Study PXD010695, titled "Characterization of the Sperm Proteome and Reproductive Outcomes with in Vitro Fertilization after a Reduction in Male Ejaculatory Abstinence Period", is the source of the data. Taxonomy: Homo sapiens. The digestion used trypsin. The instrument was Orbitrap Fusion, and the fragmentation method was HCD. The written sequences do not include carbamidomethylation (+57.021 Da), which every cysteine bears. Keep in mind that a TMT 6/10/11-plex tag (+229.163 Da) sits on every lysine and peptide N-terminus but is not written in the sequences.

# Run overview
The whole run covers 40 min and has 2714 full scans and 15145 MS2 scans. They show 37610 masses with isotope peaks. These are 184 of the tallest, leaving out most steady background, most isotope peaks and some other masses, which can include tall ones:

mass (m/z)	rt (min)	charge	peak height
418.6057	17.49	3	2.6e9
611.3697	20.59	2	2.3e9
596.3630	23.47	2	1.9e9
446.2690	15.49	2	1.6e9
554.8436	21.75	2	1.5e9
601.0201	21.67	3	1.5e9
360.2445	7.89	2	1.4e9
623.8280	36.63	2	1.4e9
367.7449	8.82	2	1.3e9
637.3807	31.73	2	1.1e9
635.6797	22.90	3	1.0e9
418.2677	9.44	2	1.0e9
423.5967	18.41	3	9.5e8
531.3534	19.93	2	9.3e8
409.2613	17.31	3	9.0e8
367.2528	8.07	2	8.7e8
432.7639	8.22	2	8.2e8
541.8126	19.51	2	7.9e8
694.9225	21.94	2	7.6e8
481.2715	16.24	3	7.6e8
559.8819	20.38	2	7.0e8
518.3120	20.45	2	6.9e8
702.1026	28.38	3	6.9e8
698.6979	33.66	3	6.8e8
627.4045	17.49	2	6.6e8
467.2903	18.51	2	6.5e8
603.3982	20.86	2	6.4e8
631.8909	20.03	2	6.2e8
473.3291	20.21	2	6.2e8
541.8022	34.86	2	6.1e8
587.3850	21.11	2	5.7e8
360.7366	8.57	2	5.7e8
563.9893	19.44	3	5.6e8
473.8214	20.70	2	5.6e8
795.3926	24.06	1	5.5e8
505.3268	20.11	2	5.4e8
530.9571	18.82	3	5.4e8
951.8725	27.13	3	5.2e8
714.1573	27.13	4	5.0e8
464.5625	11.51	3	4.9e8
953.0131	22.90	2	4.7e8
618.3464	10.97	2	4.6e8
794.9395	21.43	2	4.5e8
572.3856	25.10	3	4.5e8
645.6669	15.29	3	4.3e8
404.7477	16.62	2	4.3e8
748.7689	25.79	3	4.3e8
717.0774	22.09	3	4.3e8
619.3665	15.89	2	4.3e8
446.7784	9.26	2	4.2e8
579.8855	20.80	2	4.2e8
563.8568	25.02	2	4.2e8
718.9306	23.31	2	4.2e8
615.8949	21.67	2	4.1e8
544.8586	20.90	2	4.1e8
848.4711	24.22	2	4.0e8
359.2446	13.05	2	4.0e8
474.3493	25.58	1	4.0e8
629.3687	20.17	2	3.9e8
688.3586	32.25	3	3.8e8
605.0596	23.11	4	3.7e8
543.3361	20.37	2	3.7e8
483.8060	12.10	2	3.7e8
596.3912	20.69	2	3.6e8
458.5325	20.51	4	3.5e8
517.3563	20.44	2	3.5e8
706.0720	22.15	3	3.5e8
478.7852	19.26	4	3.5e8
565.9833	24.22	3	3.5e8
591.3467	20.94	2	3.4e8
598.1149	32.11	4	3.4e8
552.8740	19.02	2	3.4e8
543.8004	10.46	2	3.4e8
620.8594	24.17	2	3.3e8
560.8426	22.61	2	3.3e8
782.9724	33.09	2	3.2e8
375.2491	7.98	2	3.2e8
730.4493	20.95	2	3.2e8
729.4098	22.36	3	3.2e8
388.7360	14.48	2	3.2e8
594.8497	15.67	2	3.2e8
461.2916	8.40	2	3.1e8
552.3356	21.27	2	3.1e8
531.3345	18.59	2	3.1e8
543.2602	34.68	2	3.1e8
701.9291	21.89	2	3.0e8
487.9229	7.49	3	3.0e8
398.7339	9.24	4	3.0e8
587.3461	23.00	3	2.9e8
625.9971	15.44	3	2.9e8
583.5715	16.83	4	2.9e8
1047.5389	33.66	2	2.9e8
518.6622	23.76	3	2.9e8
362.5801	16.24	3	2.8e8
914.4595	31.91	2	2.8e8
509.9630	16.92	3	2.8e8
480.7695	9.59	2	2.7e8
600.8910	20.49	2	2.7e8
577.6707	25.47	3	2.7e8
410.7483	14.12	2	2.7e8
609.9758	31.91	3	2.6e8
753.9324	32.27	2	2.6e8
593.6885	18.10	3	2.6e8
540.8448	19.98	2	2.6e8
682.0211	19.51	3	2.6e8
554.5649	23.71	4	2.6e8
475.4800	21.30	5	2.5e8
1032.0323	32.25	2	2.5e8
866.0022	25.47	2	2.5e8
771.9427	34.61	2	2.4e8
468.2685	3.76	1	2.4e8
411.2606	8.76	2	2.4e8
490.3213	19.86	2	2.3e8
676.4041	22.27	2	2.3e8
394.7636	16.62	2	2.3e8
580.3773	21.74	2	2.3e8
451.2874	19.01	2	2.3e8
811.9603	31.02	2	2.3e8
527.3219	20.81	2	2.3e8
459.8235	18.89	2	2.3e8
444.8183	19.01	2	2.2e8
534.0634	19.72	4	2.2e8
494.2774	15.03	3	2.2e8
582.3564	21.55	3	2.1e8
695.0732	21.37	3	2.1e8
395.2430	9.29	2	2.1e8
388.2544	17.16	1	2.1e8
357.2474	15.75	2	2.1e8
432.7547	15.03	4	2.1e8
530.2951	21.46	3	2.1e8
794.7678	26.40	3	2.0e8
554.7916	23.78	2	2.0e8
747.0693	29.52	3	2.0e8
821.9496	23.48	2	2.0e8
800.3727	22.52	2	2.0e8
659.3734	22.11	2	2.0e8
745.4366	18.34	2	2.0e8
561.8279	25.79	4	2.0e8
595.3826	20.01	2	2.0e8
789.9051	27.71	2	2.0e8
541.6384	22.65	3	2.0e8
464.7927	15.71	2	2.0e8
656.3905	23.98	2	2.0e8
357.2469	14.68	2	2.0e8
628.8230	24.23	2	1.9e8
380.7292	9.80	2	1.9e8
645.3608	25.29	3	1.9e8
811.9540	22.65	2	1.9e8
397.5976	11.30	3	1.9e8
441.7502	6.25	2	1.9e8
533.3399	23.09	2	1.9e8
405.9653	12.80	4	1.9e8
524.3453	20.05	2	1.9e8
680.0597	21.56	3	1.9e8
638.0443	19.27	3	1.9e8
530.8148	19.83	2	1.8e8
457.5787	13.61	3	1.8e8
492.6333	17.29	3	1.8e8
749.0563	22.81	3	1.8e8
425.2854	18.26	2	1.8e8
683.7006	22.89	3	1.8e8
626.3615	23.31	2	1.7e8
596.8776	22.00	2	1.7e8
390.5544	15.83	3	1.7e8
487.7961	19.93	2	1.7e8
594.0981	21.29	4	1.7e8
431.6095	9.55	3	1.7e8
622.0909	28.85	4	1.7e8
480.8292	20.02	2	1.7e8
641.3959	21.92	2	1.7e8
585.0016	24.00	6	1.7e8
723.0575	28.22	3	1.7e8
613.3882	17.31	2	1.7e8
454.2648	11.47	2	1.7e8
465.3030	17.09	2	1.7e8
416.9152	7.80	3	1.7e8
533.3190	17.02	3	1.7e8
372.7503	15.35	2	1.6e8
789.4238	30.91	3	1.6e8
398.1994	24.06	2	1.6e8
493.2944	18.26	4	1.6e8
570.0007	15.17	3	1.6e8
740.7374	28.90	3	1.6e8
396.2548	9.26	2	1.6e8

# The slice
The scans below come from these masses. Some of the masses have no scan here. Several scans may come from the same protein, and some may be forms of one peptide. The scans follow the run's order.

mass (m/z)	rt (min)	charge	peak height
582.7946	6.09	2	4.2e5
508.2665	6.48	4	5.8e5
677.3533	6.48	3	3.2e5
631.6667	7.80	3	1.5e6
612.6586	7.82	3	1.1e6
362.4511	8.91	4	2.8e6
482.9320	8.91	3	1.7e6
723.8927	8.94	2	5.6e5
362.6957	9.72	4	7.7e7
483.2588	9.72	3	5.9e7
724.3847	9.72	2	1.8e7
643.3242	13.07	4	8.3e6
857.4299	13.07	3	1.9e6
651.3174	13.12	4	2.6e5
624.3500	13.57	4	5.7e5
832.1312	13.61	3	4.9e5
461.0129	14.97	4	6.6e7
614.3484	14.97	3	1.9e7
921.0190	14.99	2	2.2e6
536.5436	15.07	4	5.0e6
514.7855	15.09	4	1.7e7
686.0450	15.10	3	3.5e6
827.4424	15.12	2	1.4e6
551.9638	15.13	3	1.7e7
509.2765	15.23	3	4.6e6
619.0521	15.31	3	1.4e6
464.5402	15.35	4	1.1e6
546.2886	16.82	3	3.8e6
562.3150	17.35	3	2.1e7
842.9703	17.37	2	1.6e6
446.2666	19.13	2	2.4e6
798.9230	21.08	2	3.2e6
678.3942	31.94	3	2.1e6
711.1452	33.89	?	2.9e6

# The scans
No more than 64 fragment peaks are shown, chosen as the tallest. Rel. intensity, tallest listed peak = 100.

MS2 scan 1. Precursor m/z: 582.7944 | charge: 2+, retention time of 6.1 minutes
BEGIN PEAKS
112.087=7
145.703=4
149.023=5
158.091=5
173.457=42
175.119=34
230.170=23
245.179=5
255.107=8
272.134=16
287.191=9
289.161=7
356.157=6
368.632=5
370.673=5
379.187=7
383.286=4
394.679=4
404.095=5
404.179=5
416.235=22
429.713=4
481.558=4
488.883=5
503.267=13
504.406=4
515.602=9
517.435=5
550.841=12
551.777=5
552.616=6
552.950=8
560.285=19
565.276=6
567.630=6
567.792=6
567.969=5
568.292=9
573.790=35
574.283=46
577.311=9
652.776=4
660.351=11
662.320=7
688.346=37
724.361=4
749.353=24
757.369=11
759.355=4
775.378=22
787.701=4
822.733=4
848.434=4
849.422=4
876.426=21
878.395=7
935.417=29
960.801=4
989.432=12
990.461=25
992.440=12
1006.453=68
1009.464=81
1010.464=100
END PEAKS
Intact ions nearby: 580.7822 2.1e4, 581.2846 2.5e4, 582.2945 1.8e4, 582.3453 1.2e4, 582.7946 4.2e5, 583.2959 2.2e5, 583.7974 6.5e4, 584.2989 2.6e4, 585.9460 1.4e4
Proposed sequence: GESGQSTNR (prob. 0.99)
What each peak is: y1 175.119, y2 289.161, y6 662.320, y7 749.353, y8 878.395, b1 287.191, b2 416.235, b3 503.267, b4 560.285, b5 688.346, b6 775.378, b7 876.426, b8 990.461, y1-NH3 158.091, y2-NH3 272.134, b6-H2O 757.369, a5 660.351, a7 848.434, p-H2O 2+ 573.790, p-NH3 2+ 574.283, immonium R-NH3 112.087, intact tag 230.170

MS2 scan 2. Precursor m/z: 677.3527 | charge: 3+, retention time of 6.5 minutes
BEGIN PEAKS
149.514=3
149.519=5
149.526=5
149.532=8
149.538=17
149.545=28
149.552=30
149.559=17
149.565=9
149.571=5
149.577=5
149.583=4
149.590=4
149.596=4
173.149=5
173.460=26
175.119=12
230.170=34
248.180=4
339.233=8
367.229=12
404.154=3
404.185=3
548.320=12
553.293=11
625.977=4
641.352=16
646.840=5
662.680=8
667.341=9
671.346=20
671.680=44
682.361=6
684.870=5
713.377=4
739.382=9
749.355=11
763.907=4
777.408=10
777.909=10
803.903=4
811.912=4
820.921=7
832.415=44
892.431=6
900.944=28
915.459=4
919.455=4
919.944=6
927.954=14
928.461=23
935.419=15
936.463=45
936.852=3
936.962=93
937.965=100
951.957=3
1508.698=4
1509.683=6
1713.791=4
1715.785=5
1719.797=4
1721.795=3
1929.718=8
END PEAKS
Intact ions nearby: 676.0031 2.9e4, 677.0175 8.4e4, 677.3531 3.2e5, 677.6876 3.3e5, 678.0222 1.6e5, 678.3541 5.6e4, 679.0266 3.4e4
Proposed sequence: HGENAKGESGQSTNR (prob. 0.99)
What each peak is: y1 175.119, y7 749.355, y9 935.419, y10 2+ 646.840, y11 2+ 682.361, y12 2+ 739.382, y13 2+ 803.903, y14 2+ 832.415, b1 367.229, b3 553.293, b4 667.341, b6 2+ 548.320, b8 2+ 641.352, b9 2+ 684.870, b10 2+ 713.377, b11 2+ 777.408, b12 2+ 820.921, b14 2+ 928.461, b12-H2O 2+ 811.912, a1 339.233, p-H2O 3+ 671.346, p-NH3 3+ 671.680, intact tag 230.170, b11 2+ isotope 777.909

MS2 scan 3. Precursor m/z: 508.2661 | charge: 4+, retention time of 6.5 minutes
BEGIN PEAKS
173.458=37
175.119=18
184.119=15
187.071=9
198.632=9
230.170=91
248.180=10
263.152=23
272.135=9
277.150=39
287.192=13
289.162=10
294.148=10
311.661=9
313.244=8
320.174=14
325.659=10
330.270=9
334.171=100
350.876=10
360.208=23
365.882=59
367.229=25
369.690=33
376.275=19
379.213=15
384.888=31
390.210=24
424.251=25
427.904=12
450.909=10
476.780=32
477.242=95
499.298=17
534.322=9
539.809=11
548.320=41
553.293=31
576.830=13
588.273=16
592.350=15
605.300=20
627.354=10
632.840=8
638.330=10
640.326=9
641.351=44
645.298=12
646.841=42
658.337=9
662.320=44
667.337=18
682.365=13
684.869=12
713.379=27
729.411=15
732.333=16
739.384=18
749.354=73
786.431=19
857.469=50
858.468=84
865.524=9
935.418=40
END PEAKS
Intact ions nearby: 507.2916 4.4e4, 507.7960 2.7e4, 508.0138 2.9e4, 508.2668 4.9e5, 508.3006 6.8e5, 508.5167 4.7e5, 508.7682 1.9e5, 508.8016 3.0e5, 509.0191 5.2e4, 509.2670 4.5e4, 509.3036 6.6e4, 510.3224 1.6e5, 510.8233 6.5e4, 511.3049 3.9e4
The same neutral mass as scan 2, in a different charge state and at about the same time. Shared peaks include scan 2's b9 2+, b10 2+, y1, y7, y9, y10 2+, y11 2+ and y12 2+.
Proposed sequence: HGENAKGESGQSTNR (prob. 0.99)
What each peak is: y1 175.119, y2 289.162, y3 390.210, y4 477.242, y5 605.300, y6 662.320, y7 749.354, y9 935.418, y10 2+ 646.841, y11 2+ 682.365, y12 2+ 739.384, b1 367.229, b1 2+ 184.119, b2 424.251, b3 553.293, b3 2+ 277.150, b4 667.337, b4 2+ 334.171, b5 2+ 369.690, b6 2+ 548.320, b6 3+ 365.882, b7 2+ 576.830, b7 3+ 384.888, b8 2+ 641.351, b8 3+ 427.904, b9 2+ 684.869, b10 2+ 713.379, y2-NH3 272.135, y5-NH3 588.273, y5-H2O 2+ 294.148, y6-NH3 645.298, y7-NH3 732.333, y10-NH3 2+ 638.330, b4-NH3 2+ 325.659, b6-NH3 2+ 539.809, b8-NH3 2+ 632.840, internal-GE 187.071, intact tag 230.170

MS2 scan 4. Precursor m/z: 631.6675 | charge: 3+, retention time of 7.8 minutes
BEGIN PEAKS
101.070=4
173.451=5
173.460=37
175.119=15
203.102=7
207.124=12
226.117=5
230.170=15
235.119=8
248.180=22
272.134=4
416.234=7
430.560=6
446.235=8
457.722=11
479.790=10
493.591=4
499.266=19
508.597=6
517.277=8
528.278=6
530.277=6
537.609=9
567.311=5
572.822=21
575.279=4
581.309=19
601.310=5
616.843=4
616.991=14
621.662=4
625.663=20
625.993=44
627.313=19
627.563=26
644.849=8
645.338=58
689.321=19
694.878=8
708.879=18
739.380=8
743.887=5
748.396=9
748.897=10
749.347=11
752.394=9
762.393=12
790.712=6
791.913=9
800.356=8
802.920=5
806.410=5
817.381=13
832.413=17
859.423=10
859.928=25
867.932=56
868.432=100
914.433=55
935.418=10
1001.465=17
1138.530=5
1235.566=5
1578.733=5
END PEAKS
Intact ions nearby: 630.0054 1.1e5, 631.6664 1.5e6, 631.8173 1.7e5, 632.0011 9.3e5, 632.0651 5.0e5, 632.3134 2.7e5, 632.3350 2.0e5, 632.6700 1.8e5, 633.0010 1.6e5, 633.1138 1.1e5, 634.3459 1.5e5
Compared with scan 3, this peptide measures about 137.05 Da lighter. The peaks in common include that scan's y1, y7, y9 and y12 2+. Shifted by that mass, divided by the ion's charge: scan 3's b3 to 416.234 (b2 here), b4 to 530.277 (b3 here), b6 2+ to 479.790 (b5 2+ here), b8 2+ to 572.822 (b7 2+ here), b10 2+ to 644.849 (b9 2+ here).
Proposed sequence: GENAKGESGQSTNR (prob. 0.99)
What each peak is: y1 175.119, y7 749.347, y9 935.418, y12 2+ 739.380, b2 416.234, b3 530.277, b4 601.310, b5 2+ 479.790, b7 2+ 572.822, b9 2+ 644.849, b10 2+ 708.879, b11 2+ 752.394, b12 2+ 802.920, y2-NH3 272.134, b11-NH3 2+ 743.887, p-H2O 3+ 625.663, p-NH3 3+ 625.993, immonium Q 101.070, intact tag 230.170

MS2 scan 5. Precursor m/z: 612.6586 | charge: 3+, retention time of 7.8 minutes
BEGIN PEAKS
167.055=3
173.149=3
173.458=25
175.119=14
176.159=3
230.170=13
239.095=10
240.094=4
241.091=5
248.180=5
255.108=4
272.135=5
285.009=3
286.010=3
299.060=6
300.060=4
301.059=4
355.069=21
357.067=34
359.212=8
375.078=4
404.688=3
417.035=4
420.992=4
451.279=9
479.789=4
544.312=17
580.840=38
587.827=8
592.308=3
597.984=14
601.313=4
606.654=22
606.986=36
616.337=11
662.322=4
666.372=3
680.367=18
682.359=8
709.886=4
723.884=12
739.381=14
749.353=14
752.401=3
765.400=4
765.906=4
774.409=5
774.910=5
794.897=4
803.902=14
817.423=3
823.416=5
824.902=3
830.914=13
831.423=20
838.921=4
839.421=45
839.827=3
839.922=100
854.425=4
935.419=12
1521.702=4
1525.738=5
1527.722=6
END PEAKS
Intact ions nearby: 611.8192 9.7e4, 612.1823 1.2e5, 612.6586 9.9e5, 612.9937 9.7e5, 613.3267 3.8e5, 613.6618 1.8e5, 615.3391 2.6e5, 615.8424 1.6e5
Against scan 4, the neutral mass is about 57.03 Da lighter. The two peak together, so the shorter may have broken off the longer in the ion source. The peaks in common include scan 4's y1, y7, y9 and y12 2+. Moved by the same mass, divided by the ion's charge: scan 4's b2 to 359.212 (b1 here), b5 2+ to 451.279 (b4 2+ here), b7 2+ to 544.312 (b6 2+ here), b9 2+ to 616.337 (b8 2+ here), b10 2+ to 680.367 (b9 2+ here).
Proposed sequence: ENAKGESGQSTNR (prob. 0.99)
What each peak is: y1 175.119, y6 662.322, y7 749.353, y9 935.419, y11 2+ 682.359, y12 2+ 739.381, b1 359.212, b4 2+ 451.279, b5 2+ 479.789, b6 2+ 544.312, b7 2+ 587.827, b8 2+ 616.337, b9 2+ 680.367, b10 2+ 723.884, b11 2+ 774.409, b12 2+ 831.423, y2-NH3 272.135, b11-H2O 2+ 765.400, p-H2O 3+ 606.654, p-NH3 3+ 606.986, intact tag 230.170, b11-H2O 2+ isotope 765.906, b11 2+ isotope 774.910

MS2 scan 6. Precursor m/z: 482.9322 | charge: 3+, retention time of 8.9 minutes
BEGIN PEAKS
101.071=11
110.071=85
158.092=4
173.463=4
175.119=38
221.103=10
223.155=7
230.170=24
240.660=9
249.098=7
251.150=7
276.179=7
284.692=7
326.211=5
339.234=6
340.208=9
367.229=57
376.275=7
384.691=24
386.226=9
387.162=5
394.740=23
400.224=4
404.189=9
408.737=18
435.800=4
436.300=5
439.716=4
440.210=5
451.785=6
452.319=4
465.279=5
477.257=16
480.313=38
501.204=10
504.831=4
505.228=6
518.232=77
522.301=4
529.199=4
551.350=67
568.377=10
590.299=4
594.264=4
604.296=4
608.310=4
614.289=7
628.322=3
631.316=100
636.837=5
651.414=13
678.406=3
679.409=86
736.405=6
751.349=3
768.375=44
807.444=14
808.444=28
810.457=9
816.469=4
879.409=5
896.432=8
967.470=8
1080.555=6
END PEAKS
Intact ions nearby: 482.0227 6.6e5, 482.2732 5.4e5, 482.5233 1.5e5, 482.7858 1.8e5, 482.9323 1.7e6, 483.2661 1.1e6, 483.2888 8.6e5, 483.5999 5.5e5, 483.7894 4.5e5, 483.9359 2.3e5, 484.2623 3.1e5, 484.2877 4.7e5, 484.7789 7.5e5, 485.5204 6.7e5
Proposed sequence: HLAQHLNNDR (prob. 0.99)
What each peak is: y1 175.119, y3 404.189, y4 518.232, y5 631.316, y6 768.375, y6 2+ 384.691, y7 896.432, y8 967.470, y9 1080.555, b1 367.229, b2 480.313, b2 2+ 240.660, b3 551.350, b3 2+ 276.179, b4 679.409, b4 2+ 340.208, b5 816.469, b5 2+ 408.737, b6 2+ 465.279, b7 2+ 522.301, b9 2+ 636.837, y1-NH3 158.092, y3-NH3 387.162, y4-NH3 501.204, y5-NH3 614.289, y6-NH3 751.349, y7-NH3 879.409, y7-H2O 2+ 439.716, y7-NH3 2+ 440.210, b5-NH3 2+ 400.224, b9-NH3 2+ 628.322, a1 339.234, a2 452.319, a4 651.414, p-NH3 3+ 477.257, internal-HL-CO 223.155, internal-HL 251.150, immonium Q 101.071, immonium H 110.071, intact tag 230.170

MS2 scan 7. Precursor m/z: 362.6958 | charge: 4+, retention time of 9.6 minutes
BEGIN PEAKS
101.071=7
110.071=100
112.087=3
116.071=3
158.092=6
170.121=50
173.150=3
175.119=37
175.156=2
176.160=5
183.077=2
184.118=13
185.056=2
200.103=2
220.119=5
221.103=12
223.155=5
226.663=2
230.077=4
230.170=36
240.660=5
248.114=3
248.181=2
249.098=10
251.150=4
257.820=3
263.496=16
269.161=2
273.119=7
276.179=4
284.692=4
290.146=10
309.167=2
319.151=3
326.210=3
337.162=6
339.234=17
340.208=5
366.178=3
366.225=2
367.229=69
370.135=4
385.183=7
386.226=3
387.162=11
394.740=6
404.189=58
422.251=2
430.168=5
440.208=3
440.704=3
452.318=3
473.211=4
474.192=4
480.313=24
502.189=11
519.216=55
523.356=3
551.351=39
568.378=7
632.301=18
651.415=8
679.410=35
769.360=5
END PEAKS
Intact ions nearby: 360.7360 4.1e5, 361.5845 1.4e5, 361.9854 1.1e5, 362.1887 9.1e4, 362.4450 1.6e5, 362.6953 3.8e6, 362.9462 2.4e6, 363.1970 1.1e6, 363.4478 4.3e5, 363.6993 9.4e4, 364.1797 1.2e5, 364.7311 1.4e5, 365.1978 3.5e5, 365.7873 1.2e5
Against scan 6, this peptide measures about 0.98 Da heavier. Recurring here: that scan's b2, b2 2+, b3, b3 2+, b4, b4 2+, y1 and y3. Moved by the same mass, divided by the ion's charge: scan 6's y4 to 519.216, y5 to 632.301, y6 to 769.360, y6 2+ to 385.183.
Proposed sequence: HLAQHLN[Deamidated]NDR (prob. 0.99)
What each peak is: y1 175.119, y2 290.146, y3 404.189, y4 519.216, y5 632.301, y6 769.360, y6 2+ 385.183, b1 367.229, b1 2+ 184.118, b2 480.313, b2 2+ 240.660, b3 551.351, b3 2+ 276.179, b4 679.410, b4 2+ 340.208, y1-NH3 158.092, y2-NH3 273.119, y3-NH3 387.162, y4-NH3 502.189, y7-H2O 2+ 440.208, y7-NH3 2+ 440.704, a1 339.234, a2 452.318, a3 523.356, a4 651.415, internal-AQ 200.103, internal-HL-CO 223.155, internal-N[Deamidated]N 230.077, internal-HL 251.150, internal-AQH 337.162, internal-HLN[Deamidated] 366.178, immonium Q 101.071, immonium H 110.071, immonium R-NH3 112.087, intact tag 230.170

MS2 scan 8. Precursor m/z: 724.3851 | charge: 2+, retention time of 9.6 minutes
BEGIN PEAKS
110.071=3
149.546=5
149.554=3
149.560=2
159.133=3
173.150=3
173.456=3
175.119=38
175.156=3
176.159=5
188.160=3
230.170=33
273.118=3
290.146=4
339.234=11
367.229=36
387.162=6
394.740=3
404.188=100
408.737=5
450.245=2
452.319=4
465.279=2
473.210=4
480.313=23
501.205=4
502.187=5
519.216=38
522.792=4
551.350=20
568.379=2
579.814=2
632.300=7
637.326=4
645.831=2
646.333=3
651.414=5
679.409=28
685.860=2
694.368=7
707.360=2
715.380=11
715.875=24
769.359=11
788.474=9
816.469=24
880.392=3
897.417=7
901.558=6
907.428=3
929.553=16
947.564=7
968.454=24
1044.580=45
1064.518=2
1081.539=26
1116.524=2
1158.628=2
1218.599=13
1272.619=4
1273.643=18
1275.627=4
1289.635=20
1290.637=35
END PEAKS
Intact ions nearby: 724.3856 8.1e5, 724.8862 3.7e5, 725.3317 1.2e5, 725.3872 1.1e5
The same neutral mass as scan 7, at another charge and at about the same time. Shared peaks include scan 7's b3, b4, y1, y2, y3, y4, y5 and y6.
Proposed sequence: HLAQHLN[Deamidated]NDR (prob. 0.99)
What each peak is: y1 175.119, y2 290.146, y3 404.188, y4 519.216, y5 632.300, y6 769.359, y7 897.417, y8 968.454, y9 1081.539, b1 367.229, b2 480.313, b3 551.350, b4 679.409, b5 816.469, b5 2+ 408.737, b6 929.553, b6 2+ 465.279, b7 1044.580, b7 2+ 522.792, b8 1158.628, b8 2+ 579.814, b9 1273.643, b9 2+ 637.326, y2-NH3 273.118, y3-NH3 387.162, y4-H2O 501.205, y4-NH3 502.187, y7-NH3 880.392, y9-NH3 1064.518, a1 339.234, a2 452.319, a4 651.414, a5 788.474, a6 901.558, p-H2O 2+ 715.380, p-NH3 2+ 715.875, internal-LAQH 450.245, immonium H 110.071, intact tag 230.170

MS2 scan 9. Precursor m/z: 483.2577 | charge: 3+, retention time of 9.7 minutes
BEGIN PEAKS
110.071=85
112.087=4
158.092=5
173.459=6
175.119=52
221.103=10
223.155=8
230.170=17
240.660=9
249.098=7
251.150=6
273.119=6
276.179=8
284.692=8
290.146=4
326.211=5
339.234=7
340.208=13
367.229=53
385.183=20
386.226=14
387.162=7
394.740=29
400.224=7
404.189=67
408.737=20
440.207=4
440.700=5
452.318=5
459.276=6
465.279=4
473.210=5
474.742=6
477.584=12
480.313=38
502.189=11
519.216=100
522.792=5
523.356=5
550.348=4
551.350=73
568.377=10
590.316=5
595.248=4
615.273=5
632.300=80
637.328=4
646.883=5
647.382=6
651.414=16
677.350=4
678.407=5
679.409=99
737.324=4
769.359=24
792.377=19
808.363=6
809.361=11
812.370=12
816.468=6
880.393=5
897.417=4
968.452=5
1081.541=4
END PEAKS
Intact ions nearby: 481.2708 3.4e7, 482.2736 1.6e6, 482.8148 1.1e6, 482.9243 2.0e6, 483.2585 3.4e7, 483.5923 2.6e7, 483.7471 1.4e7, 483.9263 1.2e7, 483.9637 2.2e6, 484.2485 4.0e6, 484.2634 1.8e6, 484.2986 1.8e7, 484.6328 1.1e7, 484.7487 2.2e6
Same neutral mass as scan 7, at another charge and at about the same time. Recurring here: scan 7's b4 2+, y1, y2, y3, y4, y5, y6 and y6 2+.
Proposed sequence: HLAQHLN[Deamidated]NDR (prob. 0.99)
What each peak is: y1 175.119, y2 290.146, y3 404.189, y4 519.216, y5 632.300, y6 769.359, y6 2+ 385.183, y7 897.417, y8 968.452, y9 1081.541, b1 367.229, b2 480.313, b2 2+ 240.660, b3 551.350, b3 2+ 276.179, b4 679.409, b4 2+ 340.208, b5 816.468, b5 2+ 408.737, b6 2+ 465.279, b7 2+ 522.792, b9 2+ 637.328, y1-NH3 158.092, y2-NH3 273.119, y3-NH3 387.162, y4-NH3 502.189, y5-NH3 615.273, y7-NH3 880.393, y7-H2O 2+ 440.207, y7-NH3 2+ 440.700, b5-NH3 2+ 400.224, a1 339.234, a2 452.318, a3 523.356, a4 651.414, p-NH3 3+ 477.584, internal-HL-CO 223.155, internal-HL 251.150, immonium H 110.071, immonium R-NH3 112.087, intact tag 230.170

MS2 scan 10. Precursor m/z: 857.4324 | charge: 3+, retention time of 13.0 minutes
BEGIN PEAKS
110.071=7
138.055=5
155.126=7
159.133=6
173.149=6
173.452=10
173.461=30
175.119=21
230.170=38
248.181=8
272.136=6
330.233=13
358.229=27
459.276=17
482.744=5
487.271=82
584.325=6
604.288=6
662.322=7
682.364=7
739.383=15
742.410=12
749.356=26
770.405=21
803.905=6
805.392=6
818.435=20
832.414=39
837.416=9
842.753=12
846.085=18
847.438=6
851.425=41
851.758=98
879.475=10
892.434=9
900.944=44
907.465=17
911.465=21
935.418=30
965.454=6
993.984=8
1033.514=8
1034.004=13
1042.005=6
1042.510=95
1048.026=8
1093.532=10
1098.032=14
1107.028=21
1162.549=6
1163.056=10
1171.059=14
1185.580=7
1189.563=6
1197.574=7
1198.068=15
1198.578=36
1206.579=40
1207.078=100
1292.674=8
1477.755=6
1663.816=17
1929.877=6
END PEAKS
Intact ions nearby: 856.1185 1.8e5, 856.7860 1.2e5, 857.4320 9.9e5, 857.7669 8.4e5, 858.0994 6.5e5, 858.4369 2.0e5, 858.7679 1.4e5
Against scan 2, the neutral mass is about 540.24 Da heavier. The peaks in common include that scan's y1, y7, y9, y11 2+, y12 2+, y13 2+ and y14 2+. Moved by the same mass, divided by the ion's charge: scan 2's b1 to 907.465 (b5 here), b3 to 1093.532 (b7 here), b6 2+ to 818.435 (b10 2+ here), b8 2+ to 911.465 (b12 2+ here), b14 2+ to 1198.578 (b18 2+ here).
Proposed sequence: QEPWHGENAKGESGQSTNR (prob. 0.99)
What each peak is: y1 175.119, y6 662.322, y7 749.356, y9 935.418, y10 1292.674, y11 2+ 682.364, y12 1477.755, y12 2+ 739.383, y13 2+ 803.905, y14 1663.816, y14 2+ 832.414, y15 2+ 900.944, y16 2+ 993.984, y17 2+ 1042.510, y18 2+ 1107.028, b1 358.229, b2 487.271, b3 584.325, b4 770.405, b5 907.465, b6 2+ 482.744, b7 1093.532, b8 2+ 604.288, b10 2+ 818.435, b12 2+ 911.465, b18 2+ 1198.578, y2-NH3 272.136, y15-NH3 2+ 892.434, y17-H2O 2+ 1033.514, y17-NH3 2+ 1034.004, y18-H2O 2+ 1098.032, b8-H2O 1189.563, a1 330.233, a2 459.276, a4 742.410, p-H2O 3+ 851.425, p-NH3 3+ 851.758, immonium H 110.071, intact tag 230.170

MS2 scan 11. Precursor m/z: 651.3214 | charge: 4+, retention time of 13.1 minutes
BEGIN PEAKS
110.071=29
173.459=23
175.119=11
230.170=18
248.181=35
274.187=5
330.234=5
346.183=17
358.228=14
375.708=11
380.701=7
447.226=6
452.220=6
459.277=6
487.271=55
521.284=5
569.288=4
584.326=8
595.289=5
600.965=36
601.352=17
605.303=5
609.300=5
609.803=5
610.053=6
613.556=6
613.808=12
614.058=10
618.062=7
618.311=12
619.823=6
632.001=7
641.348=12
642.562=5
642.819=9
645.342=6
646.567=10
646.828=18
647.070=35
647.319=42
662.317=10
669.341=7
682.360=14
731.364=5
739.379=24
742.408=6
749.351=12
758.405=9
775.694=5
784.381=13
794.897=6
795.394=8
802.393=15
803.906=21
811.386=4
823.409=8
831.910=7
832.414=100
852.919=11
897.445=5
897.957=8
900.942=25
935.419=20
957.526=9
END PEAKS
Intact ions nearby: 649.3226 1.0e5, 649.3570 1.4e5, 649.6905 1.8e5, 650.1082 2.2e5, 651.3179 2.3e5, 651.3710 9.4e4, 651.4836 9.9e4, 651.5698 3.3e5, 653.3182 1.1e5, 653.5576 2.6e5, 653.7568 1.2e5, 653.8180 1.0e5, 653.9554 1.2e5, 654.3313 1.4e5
Against scan 10, this peptide measures about 31.98 Da heavier. Shared peaks include that scan's y6, y7, y9, y11 2+, y12 2+, y13 2+, y14 2+ and y15 2+. Moved by the same mass: that scan's b4 to 802.393.
Proposed sequence: QEPW[Dioxidation]HGENAKGESGQSTNR (prob. 0.90)
What each peak is: y1 175.119, y5 605.303, y6 662.317, y7 749.351, y9 935.419, y11 2+ 682.360, y12 2+ 739.379, y13 2+ 803.906, y14 2+ 832.414, y15 2+ 900.942, y15 3+ 600.965, b1 358.228, b2 487.271, b3 584.326, b4 802.393, y13-H2O 2+ 794.897, y13-NH3 2+ 795.394, y14-H2O 2+ 823.409, b4-H2O 784.381, a1 330.234, a2 459.277, p-NH3 4+ 647.070, immonium H 110.071, intact tag 230.170, p-NH3 4+ isotope 647.319

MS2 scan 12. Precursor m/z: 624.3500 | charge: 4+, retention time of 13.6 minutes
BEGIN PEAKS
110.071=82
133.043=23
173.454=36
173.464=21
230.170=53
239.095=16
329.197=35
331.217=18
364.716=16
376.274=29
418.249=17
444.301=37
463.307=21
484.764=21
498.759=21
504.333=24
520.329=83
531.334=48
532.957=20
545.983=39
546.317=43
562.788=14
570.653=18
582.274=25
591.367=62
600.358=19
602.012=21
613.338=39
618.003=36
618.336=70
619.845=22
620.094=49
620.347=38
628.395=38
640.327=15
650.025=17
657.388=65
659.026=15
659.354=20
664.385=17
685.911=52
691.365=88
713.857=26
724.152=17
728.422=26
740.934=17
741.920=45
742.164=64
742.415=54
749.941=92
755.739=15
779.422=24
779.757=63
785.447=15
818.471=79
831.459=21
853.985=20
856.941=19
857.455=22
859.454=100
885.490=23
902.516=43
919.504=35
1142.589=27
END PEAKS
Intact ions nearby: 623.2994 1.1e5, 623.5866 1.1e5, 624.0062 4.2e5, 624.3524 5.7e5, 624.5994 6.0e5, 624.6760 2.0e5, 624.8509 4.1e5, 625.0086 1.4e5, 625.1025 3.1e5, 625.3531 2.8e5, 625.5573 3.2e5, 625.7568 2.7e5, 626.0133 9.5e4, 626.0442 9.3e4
Proposed sequence: TSLCPAHQDKLQHGSK (prob. 0.99)
What each peak is: y1 376.274, y2 463.307, y3 520.329, y4 657.388, y4 2+ 329.197, y5 785.447, y7 2+ 628.395, y8 2+ 685.911, y9 2+ 749.941, y10 2+ 818.471, y10 3+ 545.983, y11 2+ 853.985, y12 2+ 902.516, y12 3+ 602.012, b1 331.217, b2 418.249, b3 531.334, b4 691.365, b6 859.454, b7 2+ 498.759, b8 2+ 562.788, b10 3+ 532.957, b11 3+ 570.653, b12 2+ 919.504, b12 3+ 613.338, b13 3+ 659.026, y9-H2O 2+ 740.934, a6 831.459, p-H2O 4+ 619.845, p-NH3 4+ 620.094, immonium H 110.071, immonium C(cam) 133.043, intact tag 230.170, y10 3+ isotope 546.317, p-NH3 4+ isotope 620.347

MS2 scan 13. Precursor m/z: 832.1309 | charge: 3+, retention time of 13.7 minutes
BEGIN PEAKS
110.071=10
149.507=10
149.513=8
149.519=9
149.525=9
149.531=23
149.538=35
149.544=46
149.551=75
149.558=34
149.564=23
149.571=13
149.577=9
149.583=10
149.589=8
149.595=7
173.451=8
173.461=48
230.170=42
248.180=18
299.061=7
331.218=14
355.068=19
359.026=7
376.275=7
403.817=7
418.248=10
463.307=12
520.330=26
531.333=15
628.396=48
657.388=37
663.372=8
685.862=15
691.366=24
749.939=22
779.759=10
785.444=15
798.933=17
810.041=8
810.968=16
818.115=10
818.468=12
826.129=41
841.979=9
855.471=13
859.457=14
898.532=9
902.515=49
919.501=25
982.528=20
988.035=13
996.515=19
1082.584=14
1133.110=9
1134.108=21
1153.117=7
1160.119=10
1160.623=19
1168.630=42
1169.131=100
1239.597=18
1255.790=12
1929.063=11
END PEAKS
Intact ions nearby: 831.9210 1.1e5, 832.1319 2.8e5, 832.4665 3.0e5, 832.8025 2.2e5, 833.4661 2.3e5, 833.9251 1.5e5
The same neutral mass as scan 12, in a different charge state and at about the same time. The peaks in common include scan 12's y2, y3, y4, y5, y7 2+, y9 2+, y10 2+ and y12 2+.
Proposed sequence: TSLCPAHQDKLQHGSK (prob. 0.99)
What each peak is: y1 376.275, y2 463.307, y3 520.330, y4 657.388, y5 785.444, y6 898.532, y7 1255.790, y7 2+ 628.396, y9 2+ 749.939, y10 2+ 818.468, y12 2+ 902.515, y13 2+ 982.528, y15 2+ 1082.584, b1 331.218, b2 418.248, b3 531.333, b4 691.366, b6 859.457, b7 996.515, b9 1239.597, b10 2+ 798.933, b11 2+ 855.471, b12 2+ 919.501, b13 2+ 988.035, a4 663.372, p-H2O 3+ 826.129, immonium H 110.071, intact tag 230.170

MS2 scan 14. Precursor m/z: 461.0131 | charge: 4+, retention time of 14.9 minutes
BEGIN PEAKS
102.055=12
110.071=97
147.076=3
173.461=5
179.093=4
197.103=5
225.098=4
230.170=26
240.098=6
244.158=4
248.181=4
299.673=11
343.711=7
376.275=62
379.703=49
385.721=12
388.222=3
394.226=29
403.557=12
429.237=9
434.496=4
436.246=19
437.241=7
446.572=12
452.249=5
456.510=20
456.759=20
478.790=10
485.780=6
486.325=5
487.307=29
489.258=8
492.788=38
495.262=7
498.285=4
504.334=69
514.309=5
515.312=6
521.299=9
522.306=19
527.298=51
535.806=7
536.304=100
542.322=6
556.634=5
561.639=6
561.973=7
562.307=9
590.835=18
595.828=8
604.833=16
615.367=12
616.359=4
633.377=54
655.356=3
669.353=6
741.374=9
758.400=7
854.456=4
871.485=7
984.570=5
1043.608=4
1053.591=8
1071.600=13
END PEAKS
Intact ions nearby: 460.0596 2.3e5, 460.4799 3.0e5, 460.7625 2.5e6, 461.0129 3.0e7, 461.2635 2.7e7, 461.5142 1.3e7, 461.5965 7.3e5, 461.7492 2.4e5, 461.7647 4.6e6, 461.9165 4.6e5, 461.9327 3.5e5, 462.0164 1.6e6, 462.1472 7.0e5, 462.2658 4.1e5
Proposed sequence: REQDLLSHEQK (prob. 0.99)
What each peak is: y1 376.275, y2 504.334, y3 633.377, y4 2+ 385.721, y5 2+ 429.237, y6 2+ 485.780, y7 2+ 542.322, b2 515.312, b4 758.400, b4 2+ 379.703, b5 871.485, b5 2+ 436.246, b6 984.570, b6 2+ 492.788, b7 1071.600, b7 2+ 536.304, b8 2+ 604.833, b8 3+ 403.557, b9 2+ 669.353, b9 3+ 446.572, b10 3+ 489.258, y2-H2O 486.325, y2-NH3 487.307, y2-NH3 2+ 244.158, y3-H2O 615.367, y8-H2O 2+ 590.835, y9-NH3 2+ 655.356, b2-NH3 498.285, b4-NH3 741.374, b5-NH3 854.456, b7-H2O 1053.591, b7-H2O 2+ 527.298, b8-H2O 2+ 595.828, a7 1043.608, p-H2O 4+ 456.510, p-NH3 4+ 456.759, internal-SH-CO 197.103, internal-SH 225.098, immonium E 102.055, immonium H 110.071, intact tag 230.170

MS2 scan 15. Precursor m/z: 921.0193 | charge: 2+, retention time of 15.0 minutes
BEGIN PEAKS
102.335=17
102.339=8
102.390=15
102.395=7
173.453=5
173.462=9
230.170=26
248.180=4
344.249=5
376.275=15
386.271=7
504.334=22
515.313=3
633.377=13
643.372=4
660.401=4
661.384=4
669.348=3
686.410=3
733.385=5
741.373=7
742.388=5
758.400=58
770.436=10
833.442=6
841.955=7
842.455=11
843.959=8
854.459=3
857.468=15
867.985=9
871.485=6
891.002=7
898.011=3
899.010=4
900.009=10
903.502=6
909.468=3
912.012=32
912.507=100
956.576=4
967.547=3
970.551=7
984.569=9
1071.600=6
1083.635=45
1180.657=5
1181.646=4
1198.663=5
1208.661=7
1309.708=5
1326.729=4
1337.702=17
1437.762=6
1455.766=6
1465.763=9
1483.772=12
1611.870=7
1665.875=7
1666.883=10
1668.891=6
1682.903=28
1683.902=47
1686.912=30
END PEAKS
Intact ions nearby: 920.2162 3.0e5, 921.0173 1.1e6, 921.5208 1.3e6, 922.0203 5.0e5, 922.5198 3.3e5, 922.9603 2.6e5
Same neutral mass as scan 14, at another charge and at about the same time. Recurring here: that scan's b4, b5, b6, b7, b9 2+, y1, y2 and y3.
Proposed sequence: REQDLLSHEQK (prob. 0.99)
What each peak is: y1 376.275, y2 504.334, y3 633.377, y4 770.436, y5 857.468, y6 970.551, y7 1083.635, y8 1198.663, y9 1326.729, y10 1455.766, b1 386.271, b2 515.313, b3 643.372, b4 758.400, b5 871.485, b6 984.569, b7 1071.600, b8 1208.661, b9 1337.702, b9 2+ 669.348, b10 1465.763, b10 2+ 733.385, y8-H2O 1180.657, y8-NH3 1181.646, y10-H2O 1437.762, b4-NH3 741.373, b5-NH3 854.459, b6-NH3 967.547, a6 956.576, a9 1309.708, p-H2O 2+ 912.012, p-NH3 2+ 912.507, intact tag 230.170

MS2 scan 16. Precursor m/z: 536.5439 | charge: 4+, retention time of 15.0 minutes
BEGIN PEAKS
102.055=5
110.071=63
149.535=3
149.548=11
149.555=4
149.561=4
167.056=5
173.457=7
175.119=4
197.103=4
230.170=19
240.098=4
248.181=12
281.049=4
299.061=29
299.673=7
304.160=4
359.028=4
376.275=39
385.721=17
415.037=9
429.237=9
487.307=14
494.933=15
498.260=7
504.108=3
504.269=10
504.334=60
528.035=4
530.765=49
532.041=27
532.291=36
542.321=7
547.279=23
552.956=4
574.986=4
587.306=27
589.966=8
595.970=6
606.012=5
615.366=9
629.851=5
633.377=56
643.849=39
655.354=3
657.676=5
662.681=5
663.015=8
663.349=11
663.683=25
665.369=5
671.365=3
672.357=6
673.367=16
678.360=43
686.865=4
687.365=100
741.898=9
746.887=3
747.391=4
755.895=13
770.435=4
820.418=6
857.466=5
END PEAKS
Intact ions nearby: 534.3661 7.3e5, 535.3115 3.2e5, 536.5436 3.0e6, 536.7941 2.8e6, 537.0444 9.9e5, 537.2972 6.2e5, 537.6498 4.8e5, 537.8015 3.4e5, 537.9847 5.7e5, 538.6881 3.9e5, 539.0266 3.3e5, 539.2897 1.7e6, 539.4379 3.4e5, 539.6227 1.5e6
Relative to scan 15, the neutral mass is about 302.12 Da heavier. Shared peaks include that scan's y1, y2, y3, y4 and y5. Shifted by that mass, divided by the ion's charge: that scan's b9 2+ to 820.418 (b12 2+ here).
Proposed sequence: STNREQDLLSHEQK (prob. 0.99)
What each peak is: y1 376.275, y2 504.334, y3 633.377, y4 770.435, y4 2+ 385.721, y5 857.466, y5 2+ 429.237, y7 2+ 542.321, b3 532.291, b7 2+ 530.765, b8 2+ 587.306, b9 2+ 643.849, b10 2+ 687.365, b11 2+ 755.895, b11 3+ 504.269, b12 2+ 820.418, b12 3+ 547.279, b13 3+ 589.966, y2-NH3 487.307, y3-H2O 615.366, y9-NH3 2+ 655.354, b4-NH3 671.365, b10-H2O 2+ 678.360, b11-H2O 2+ 746.887, p-H2O 4+ 532.041, immonium E 102.055, immonium H 110.071, intact tag 230.170, b11-H2O 2+ isotope 747.391

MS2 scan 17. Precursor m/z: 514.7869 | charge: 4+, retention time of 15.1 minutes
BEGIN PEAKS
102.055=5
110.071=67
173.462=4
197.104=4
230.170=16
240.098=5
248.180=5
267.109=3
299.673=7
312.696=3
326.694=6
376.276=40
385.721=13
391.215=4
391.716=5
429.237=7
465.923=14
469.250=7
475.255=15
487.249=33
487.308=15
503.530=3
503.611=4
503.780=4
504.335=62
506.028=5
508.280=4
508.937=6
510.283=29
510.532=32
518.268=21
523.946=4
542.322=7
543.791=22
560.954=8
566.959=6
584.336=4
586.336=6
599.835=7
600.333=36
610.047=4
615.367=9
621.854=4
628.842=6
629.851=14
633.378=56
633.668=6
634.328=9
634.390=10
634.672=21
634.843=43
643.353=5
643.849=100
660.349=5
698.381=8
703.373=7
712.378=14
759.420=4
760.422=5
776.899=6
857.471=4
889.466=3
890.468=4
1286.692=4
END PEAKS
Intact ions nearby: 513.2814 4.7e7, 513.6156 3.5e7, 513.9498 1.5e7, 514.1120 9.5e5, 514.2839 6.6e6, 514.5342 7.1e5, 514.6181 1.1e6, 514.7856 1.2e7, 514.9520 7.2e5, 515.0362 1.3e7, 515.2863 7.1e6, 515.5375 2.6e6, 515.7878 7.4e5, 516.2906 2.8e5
Compared with scan 16, this peptide measures about 87.03 Da lighter. The two peak together, so the shorter may have broken off the longer in the ion source. The peaks in common include scan 16's y1, y2, y3, y4 2+, y5, y5 2+ and y7 2+. Moved by the same mass, divided by the ion's charge: that scan's b7 2+ to 487.249 (b6 2+ here), b8 2+ to 543.791 (b7 2+ here), b9 2+ to 600.333 (b8 2+ here), b10 2+ to 643.849 (b9 2+ here), b11 2+ to 712.378 (b10 2+ here).
Proposed sequence: TNREQDLLSHEQK (prob. 0.99)
What each peak is: y1 376.276, y2 504.335, y3 633.378, y4 2+ 385.721, y5 857.471, y5 2+ 429.237, y7 2+ 542.322, y8 2+ 599.835, b6 2+ 487.249, b7 2+ 543.791, b8 2+ 600.333, b9 1286.692, b9 2+ 643.849, b10 2+ 712.378, b10 3+ 475.255, b11 2+ 776.899, b11 3+ 518.268, b12 3+ 560.954, y2-NH3 487.308, y3-H2O 615.367, b3-NH3 584.336, b9-H2O 2+ 634.843, b10-H2O 2+ 703.373, p-H2O 4+ 510.283, p-NH3 4+ 510.532, internal-HE 267.109, immonium E 102.055, immonium H 110.071, intact tag 230.170

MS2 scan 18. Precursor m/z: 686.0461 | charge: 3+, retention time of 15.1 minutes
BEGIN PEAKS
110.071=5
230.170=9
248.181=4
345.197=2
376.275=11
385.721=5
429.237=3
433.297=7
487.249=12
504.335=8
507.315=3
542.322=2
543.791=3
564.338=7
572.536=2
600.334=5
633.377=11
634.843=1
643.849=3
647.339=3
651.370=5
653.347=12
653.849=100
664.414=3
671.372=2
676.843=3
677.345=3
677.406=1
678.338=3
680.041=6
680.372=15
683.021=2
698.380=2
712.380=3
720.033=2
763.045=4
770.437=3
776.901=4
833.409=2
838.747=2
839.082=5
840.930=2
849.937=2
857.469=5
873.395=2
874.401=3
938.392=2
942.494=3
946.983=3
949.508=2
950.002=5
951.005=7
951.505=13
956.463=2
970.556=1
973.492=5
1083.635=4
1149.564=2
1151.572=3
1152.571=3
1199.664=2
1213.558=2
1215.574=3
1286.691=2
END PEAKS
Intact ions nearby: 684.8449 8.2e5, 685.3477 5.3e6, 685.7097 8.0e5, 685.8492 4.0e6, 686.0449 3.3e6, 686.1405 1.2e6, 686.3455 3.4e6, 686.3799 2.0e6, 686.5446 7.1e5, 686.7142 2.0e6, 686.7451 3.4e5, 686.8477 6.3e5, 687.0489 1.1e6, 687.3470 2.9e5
The same neutral mass as scan 17, at another charge and at about the same time. Recurring here: that scan's b11 2+, y1, y2, y3, y4 2+, y5, y5 2+ and y7 2+.
Proposed sequence: TNREQDLLSHEQK (prob. 0.99)
What each peak is: y1 376.275, y2 504.335, y3 633.377, y4 770.437, y4 2+ 385.721, y5 857.469, y5 2+ 429.237, y6 970.556, y7 1083.635, y7 2+ 542.322, b6 973.492, b6 2+ 487.249, b7 2+ 543.791, b8 1199.664, b8 2+ 600.334, b9 1286.691, b9 2+ 643.849, b10 2+ 712.380, b11 2+ 776.901, b12 2+ 840.930, b6-NH3 956.463, b9-H2O 2+ 634.843, p-H2O 3+ 680.041, p-NH3 3+ 680.372, immonium H 110.071, intact tag 230.170

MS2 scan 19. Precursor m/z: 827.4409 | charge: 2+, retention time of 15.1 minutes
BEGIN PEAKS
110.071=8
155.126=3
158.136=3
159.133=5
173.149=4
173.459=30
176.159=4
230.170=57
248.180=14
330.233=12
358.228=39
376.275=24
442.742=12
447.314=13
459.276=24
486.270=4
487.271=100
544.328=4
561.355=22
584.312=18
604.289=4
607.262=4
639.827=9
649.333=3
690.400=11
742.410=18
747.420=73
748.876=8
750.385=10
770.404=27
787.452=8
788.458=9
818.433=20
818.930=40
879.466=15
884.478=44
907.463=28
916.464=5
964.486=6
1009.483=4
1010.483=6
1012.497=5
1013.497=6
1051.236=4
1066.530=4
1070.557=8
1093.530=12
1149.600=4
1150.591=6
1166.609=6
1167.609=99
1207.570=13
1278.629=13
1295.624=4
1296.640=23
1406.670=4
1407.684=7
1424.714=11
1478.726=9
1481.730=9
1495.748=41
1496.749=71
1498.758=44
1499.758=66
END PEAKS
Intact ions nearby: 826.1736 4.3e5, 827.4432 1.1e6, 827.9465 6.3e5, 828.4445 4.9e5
Relative to scan 10, this peptide measures about 916.41 Da lighter. Recurring here: that scan's b1, b2, b4, b5, b7 and b8 2+. Shifted by that mass, divided by the ion's charge: that scan's y10 to 376.275 (y1 here), y12 to 561.355 (y3 here), y14 to 747.420 (y5 here), y15 2+ to 442.742 (y6 2+ here), y17 2+ to 584.312 (y8 2+ here).
Proposed sequence: QEPWHGENAK (prob. 0.99)
What each peak is: y1 376.275, y2 447.314, y3 561.355, y4 690.400, y5 747.420, y6 884.478, y6 2+ 442.742, y7 1070.557, y8 1167.609, y8 2+ 584.312, b1 358.228, b2 487.271, b4 770.404, b5 907.463, b6 964.486, b7 1093.530, b8 1207.570, b8 2+ 604.289, y3-NH3 544.328, y8-H2O 1149.600, y8-NH3 1150.591, y9-H2O 2+ 639.827, a1 330.233, a2 459.276, a4 742.410, a5 879.466, p-H2O 2+ 818.433, p-NH3 2+ 818.930, internal-PWHGE 607.262, immonium H 110.071, intact tag 230.170

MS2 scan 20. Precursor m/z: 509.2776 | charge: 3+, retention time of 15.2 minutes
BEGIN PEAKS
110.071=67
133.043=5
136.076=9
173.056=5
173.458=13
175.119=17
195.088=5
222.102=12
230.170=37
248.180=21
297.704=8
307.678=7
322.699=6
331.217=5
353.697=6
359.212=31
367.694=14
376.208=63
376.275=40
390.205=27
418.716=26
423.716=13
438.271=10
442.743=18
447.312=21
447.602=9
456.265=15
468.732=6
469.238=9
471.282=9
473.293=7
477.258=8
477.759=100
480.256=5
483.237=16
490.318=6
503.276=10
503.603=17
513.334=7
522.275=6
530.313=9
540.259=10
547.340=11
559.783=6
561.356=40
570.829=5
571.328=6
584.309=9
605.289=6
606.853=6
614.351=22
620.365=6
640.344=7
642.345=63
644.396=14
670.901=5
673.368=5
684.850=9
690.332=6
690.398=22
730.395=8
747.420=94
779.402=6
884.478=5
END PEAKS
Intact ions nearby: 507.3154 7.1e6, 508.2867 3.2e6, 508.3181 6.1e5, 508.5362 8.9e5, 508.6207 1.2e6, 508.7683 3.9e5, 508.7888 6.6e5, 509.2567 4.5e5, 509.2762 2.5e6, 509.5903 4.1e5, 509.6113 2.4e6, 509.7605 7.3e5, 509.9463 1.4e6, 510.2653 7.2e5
Relative to scan 19, this peptide measures about 128.06 Da lighter. The peaks in common include scan 19's y1, y2, y3, y4, y5, y6, y6 2+ and y8 2+. Shifted by that mass, divided by the ion's charge: scan 19's b2 to 359.212 (b1 here), b4 to 642.345 (b3 here), b5 to 779.402 (b4 here), b8 2+ to 540.259 (b7 2+ here).
Proposed sequence: EPWHGENAK (prob. 0.99)
What each peak is: y1 376.275, y2 447.312, y3 561.356, y4 690.398, y5 747.420, y6 884.478, y6 2+ 442.743, y8 2+ 584.309, b1 359.212, b2 456.265, b3 642.345, b4 779.402, b4 2+ 390.205, b5 2+ 418.716, b6 2+ 483.237, b7 2+ 540.259, y4-NH3 673.368, y5-NH3 730.395, a1 331.217, a3 614.351, p-H2O 3+ 503.276, p-NH3 3+ 503.603, internal-HG 195.088, immonium H 110.071, intact tag 230.170

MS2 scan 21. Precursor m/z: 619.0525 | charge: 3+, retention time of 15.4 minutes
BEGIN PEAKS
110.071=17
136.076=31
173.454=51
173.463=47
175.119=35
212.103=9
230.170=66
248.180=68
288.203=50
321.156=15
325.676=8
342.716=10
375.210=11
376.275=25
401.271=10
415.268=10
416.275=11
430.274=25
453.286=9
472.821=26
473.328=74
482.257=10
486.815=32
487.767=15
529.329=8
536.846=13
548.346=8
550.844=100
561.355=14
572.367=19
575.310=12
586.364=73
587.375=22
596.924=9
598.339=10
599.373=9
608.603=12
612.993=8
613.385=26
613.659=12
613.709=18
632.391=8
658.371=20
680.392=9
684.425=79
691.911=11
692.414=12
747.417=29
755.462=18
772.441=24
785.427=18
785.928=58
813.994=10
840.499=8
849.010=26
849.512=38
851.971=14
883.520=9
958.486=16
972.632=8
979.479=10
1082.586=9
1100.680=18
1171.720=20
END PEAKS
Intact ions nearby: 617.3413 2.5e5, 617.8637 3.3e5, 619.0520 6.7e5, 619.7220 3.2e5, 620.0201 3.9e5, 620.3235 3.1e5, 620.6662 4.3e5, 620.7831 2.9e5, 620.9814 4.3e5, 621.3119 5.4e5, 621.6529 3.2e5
Proposed sequence: GKSQIQAPNPK (prob. 0.99)
What each peak is: y1 376.275, y2 473.328, y3 587.375, y4 684.425, y4 2+ 342.716, y5 755.462, y6 883.520, b4 2+ 430.274, b5 972.632, b5 2+ 486.815, b6 1100.680, b6 2+ 550.844, b7 1171.720, b7 2+ 586.364, b9 2+ 691.911, intact tag 230.170, b9 2+ isotope 692.414

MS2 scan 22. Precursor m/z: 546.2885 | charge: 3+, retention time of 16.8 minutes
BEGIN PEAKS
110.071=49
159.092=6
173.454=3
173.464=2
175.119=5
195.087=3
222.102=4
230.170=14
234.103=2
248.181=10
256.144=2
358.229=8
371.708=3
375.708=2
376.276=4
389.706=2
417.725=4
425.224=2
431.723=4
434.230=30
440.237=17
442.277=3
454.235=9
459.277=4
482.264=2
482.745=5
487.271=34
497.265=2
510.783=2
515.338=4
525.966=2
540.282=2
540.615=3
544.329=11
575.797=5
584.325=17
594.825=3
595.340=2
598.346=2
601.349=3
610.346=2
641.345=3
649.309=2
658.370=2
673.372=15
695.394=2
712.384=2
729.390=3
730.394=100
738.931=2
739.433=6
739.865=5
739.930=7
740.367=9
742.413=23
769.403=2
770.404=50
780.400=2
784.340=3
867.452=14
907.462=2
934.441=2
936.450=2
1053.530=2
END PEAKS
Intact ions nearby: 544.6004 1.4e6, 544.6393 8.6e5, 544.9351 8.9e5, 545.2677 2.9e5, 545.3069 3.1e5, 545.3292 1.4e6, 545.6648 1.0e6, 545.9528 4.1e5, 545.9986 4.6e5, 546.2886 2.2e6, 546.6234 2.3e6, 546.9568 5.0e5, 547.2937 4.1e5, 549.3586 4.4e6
Relative to scan 19, the neutral mass is about 17.02 Da lighter. Recurring here: that scan's b1, b2, b4, b5 and y1. Moved by the same mass, divided by the ion's charge: scan 19's y3 to 544.329, y4 to 673.372, y5 to 730.394, y6 to 867.452, y6 2+ to 434.230.
Proposed sequence: QEPWHGEN[Ammonia-loss]AK (prob. 0.75); alternatively another sequence or form (prob. 0.25)
What each peak is: y1 376.276, y3 544.329, y4 673.372, y5 730.394, y6 867.452, y6 2+ 434.230, y7 1053.530, y8 2+ 575.797, b1 358.229, b2 487.271, b3 584.325, b4 770.404, b5 907.462, b5 2+ 454.235, b6 2+ 482.745, y5-H2O 712.384, y6-H2O 2+ 425.224, a2 459.277, a4 742.413, p-H2O 3+ 540.282, p-NH3 3+ 540.615, internal-HG 195.087, immonium H 110.071, immonium W 159.092, intact tag 230.170

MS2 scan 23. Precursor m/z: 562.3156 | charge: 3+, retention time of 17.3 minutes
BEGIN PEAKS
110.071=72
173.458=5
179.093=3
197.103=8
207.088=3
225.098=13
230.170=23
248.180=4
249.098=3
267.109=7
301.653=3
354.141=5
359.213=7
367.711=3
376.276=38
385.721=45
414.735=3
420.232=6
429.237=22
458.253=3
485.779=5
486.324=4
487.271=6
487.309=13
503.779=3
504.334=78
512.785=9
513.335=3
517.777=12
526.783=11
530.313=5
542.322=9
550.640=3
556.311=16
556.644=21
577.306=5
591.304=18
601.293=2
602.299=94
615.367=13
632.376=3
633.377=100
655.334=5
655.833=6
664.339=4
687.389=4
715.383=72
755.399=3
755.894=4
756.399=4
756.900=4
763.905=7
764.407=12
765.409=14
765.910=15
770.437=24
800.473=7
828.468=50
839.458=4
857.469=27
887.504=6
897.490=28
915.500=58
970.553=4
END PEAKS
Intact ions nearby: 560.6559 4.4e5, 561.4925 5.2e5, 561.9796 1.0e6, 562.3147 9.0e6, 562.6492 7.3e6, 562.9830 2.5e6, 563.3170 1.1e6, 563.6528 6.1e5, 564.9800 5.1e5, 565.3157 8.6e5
Relative to scan 14, this peptide measures about 156.10 Da lighter. The peaks in common include scan 14's y1, y2, y3, y4 2+, y5 2+, y6 2+ and y7 2+. Shifted by that mass: that scan's b2 to 359.213 (b1 here), b4 to 602.299 (b3 here), b5 to 715.383 (b4 here), b6 to 828.468 (b5 here), b7 to 915.500 (b6 here).
Proposed sequence: EQDLLSHEQK (prob. 0.99)
What each peak is: y1 376.276, y2 504.334, y3 633.377, y4 770.437, y4 2+ 385.721, y5 857.469, y5 2+ 429.237, y6 970.553, y6 2+ 485.779, y7 2+ 542.322, b1 359.213, b2 487.271, b3 602.299, b4 715.383, b5 828.468, b6 915.500, b7 2+ 526.783, b8 2+ 591.304, b9 2+ 655.334, y2-H2O 486.324, y2-NH3 487.309, y3-H2O 615.367, y5-H2O 839.458, y5-H2O 2+ 420.232, b6-H2O 897.490, b7-H2O 2+ 517.777, a4 687.389, a5 800.473, a6 887.504, p-H2O 3+ 556.311, p-NH3 3+ 556.644, internal-SH-CO 197.103, internal-SH-H2O 207.088, internal-SH 225.098, internal-HE-H2O 249.098, internal-HE 267.109, internal-SHE 354.141, immonium H 110.071, intact tag 230.170, b9 2+ isotope 655.833

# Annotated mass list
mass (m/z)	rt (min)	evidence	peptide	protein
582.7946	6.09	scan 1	GESGQSTNR	SEMG1
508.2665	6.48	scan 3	HGENAKGESGQSTNR	SEMG1
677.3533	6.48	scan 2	HGENAKGESGQSTNR	SEMG1
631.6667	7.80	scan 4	GENAKGESGQSTNR	SEMG1
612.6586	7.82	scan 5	ENAKGESGQSTNR	SEMG1
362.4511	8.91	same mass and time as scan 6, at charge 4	HLAQHLNNDR	SEMG1
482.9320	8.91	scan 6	HLAQHLNNDR	SEMG1
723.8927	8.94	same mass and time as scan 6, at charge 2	HLAQHLNNDR	SEMG1
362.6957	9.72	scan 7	HLAQHLN[Deamidated]NDR	SEMG1
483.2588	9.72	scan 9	HLAQHLN[Deamidated]NDR	SEMG1
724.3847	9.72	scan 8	HLAQHLN[Deamidated]NDR	SEMG1
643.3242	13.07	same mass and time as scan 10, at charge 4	QEPWHGENAKGESGQSTNR	SEMG1
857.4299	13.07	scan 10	QEPWHGENAKGESGQSTNR	SEMG1
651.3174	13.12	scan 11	QEPW[Dioxidation]HGENAKGESGQSTNR	SEMG1
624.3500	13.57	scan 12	TSLCPAHQDKLQHGSK	SEMG1
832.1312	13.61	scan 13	TSLCPAHQDKLQHGSK	SEMG1
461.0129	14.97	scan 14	REQDLLSHEQK	SEMG1
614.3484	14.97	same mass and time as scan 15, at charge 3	REQDLLSHEQK	SEMG1
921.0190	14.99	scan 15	REQDLLSHEQK	SEMG1
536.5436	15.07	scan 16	STNREQDLLSHEQK	SEMG1
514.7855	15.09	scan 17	TNREQDLLSHEQK	SEMG1
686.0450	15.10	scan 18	TNREQDLLSHEQK	SEMG1
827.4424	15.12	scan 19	QEPWHGENAK	SEMG1
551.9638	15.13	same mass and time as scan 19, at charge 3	QEPWHGENAK	SEMG1
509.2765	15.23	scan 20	EPWHGENAK	SEMG1
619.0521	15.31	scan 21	GKSQIQAPNPK	SEMG1
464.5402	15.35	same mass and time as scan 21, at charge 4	GKSQIQAPNPK	SEMG1
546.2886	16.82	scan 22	QEPWHGEN[Ammonia-loss]AK (uncertain)	SEMG1, if the peptide is right
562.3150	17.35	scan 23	EQDLLSHEQK	SEMG1
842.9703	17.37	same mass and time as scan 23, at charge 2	EQDLLSHEQK	SEMG1
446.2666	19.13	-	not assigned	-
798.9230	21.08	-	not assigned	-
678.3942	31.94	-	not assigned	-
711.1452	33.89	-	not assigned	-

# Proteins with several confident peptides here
- Scans 1, 2, 3, 4, 5, 6, 7, 8, 9, 10, 11, 12, 13, 14, 15, 16, 17, 18, 19, 20, 21 and 23: 14 peptides of Semenogelin-1 (SEMG1, P04279). These scans cover residues 236-251, 384-423 and 448-457 of its 462 residues. Scan 22 may belong here too.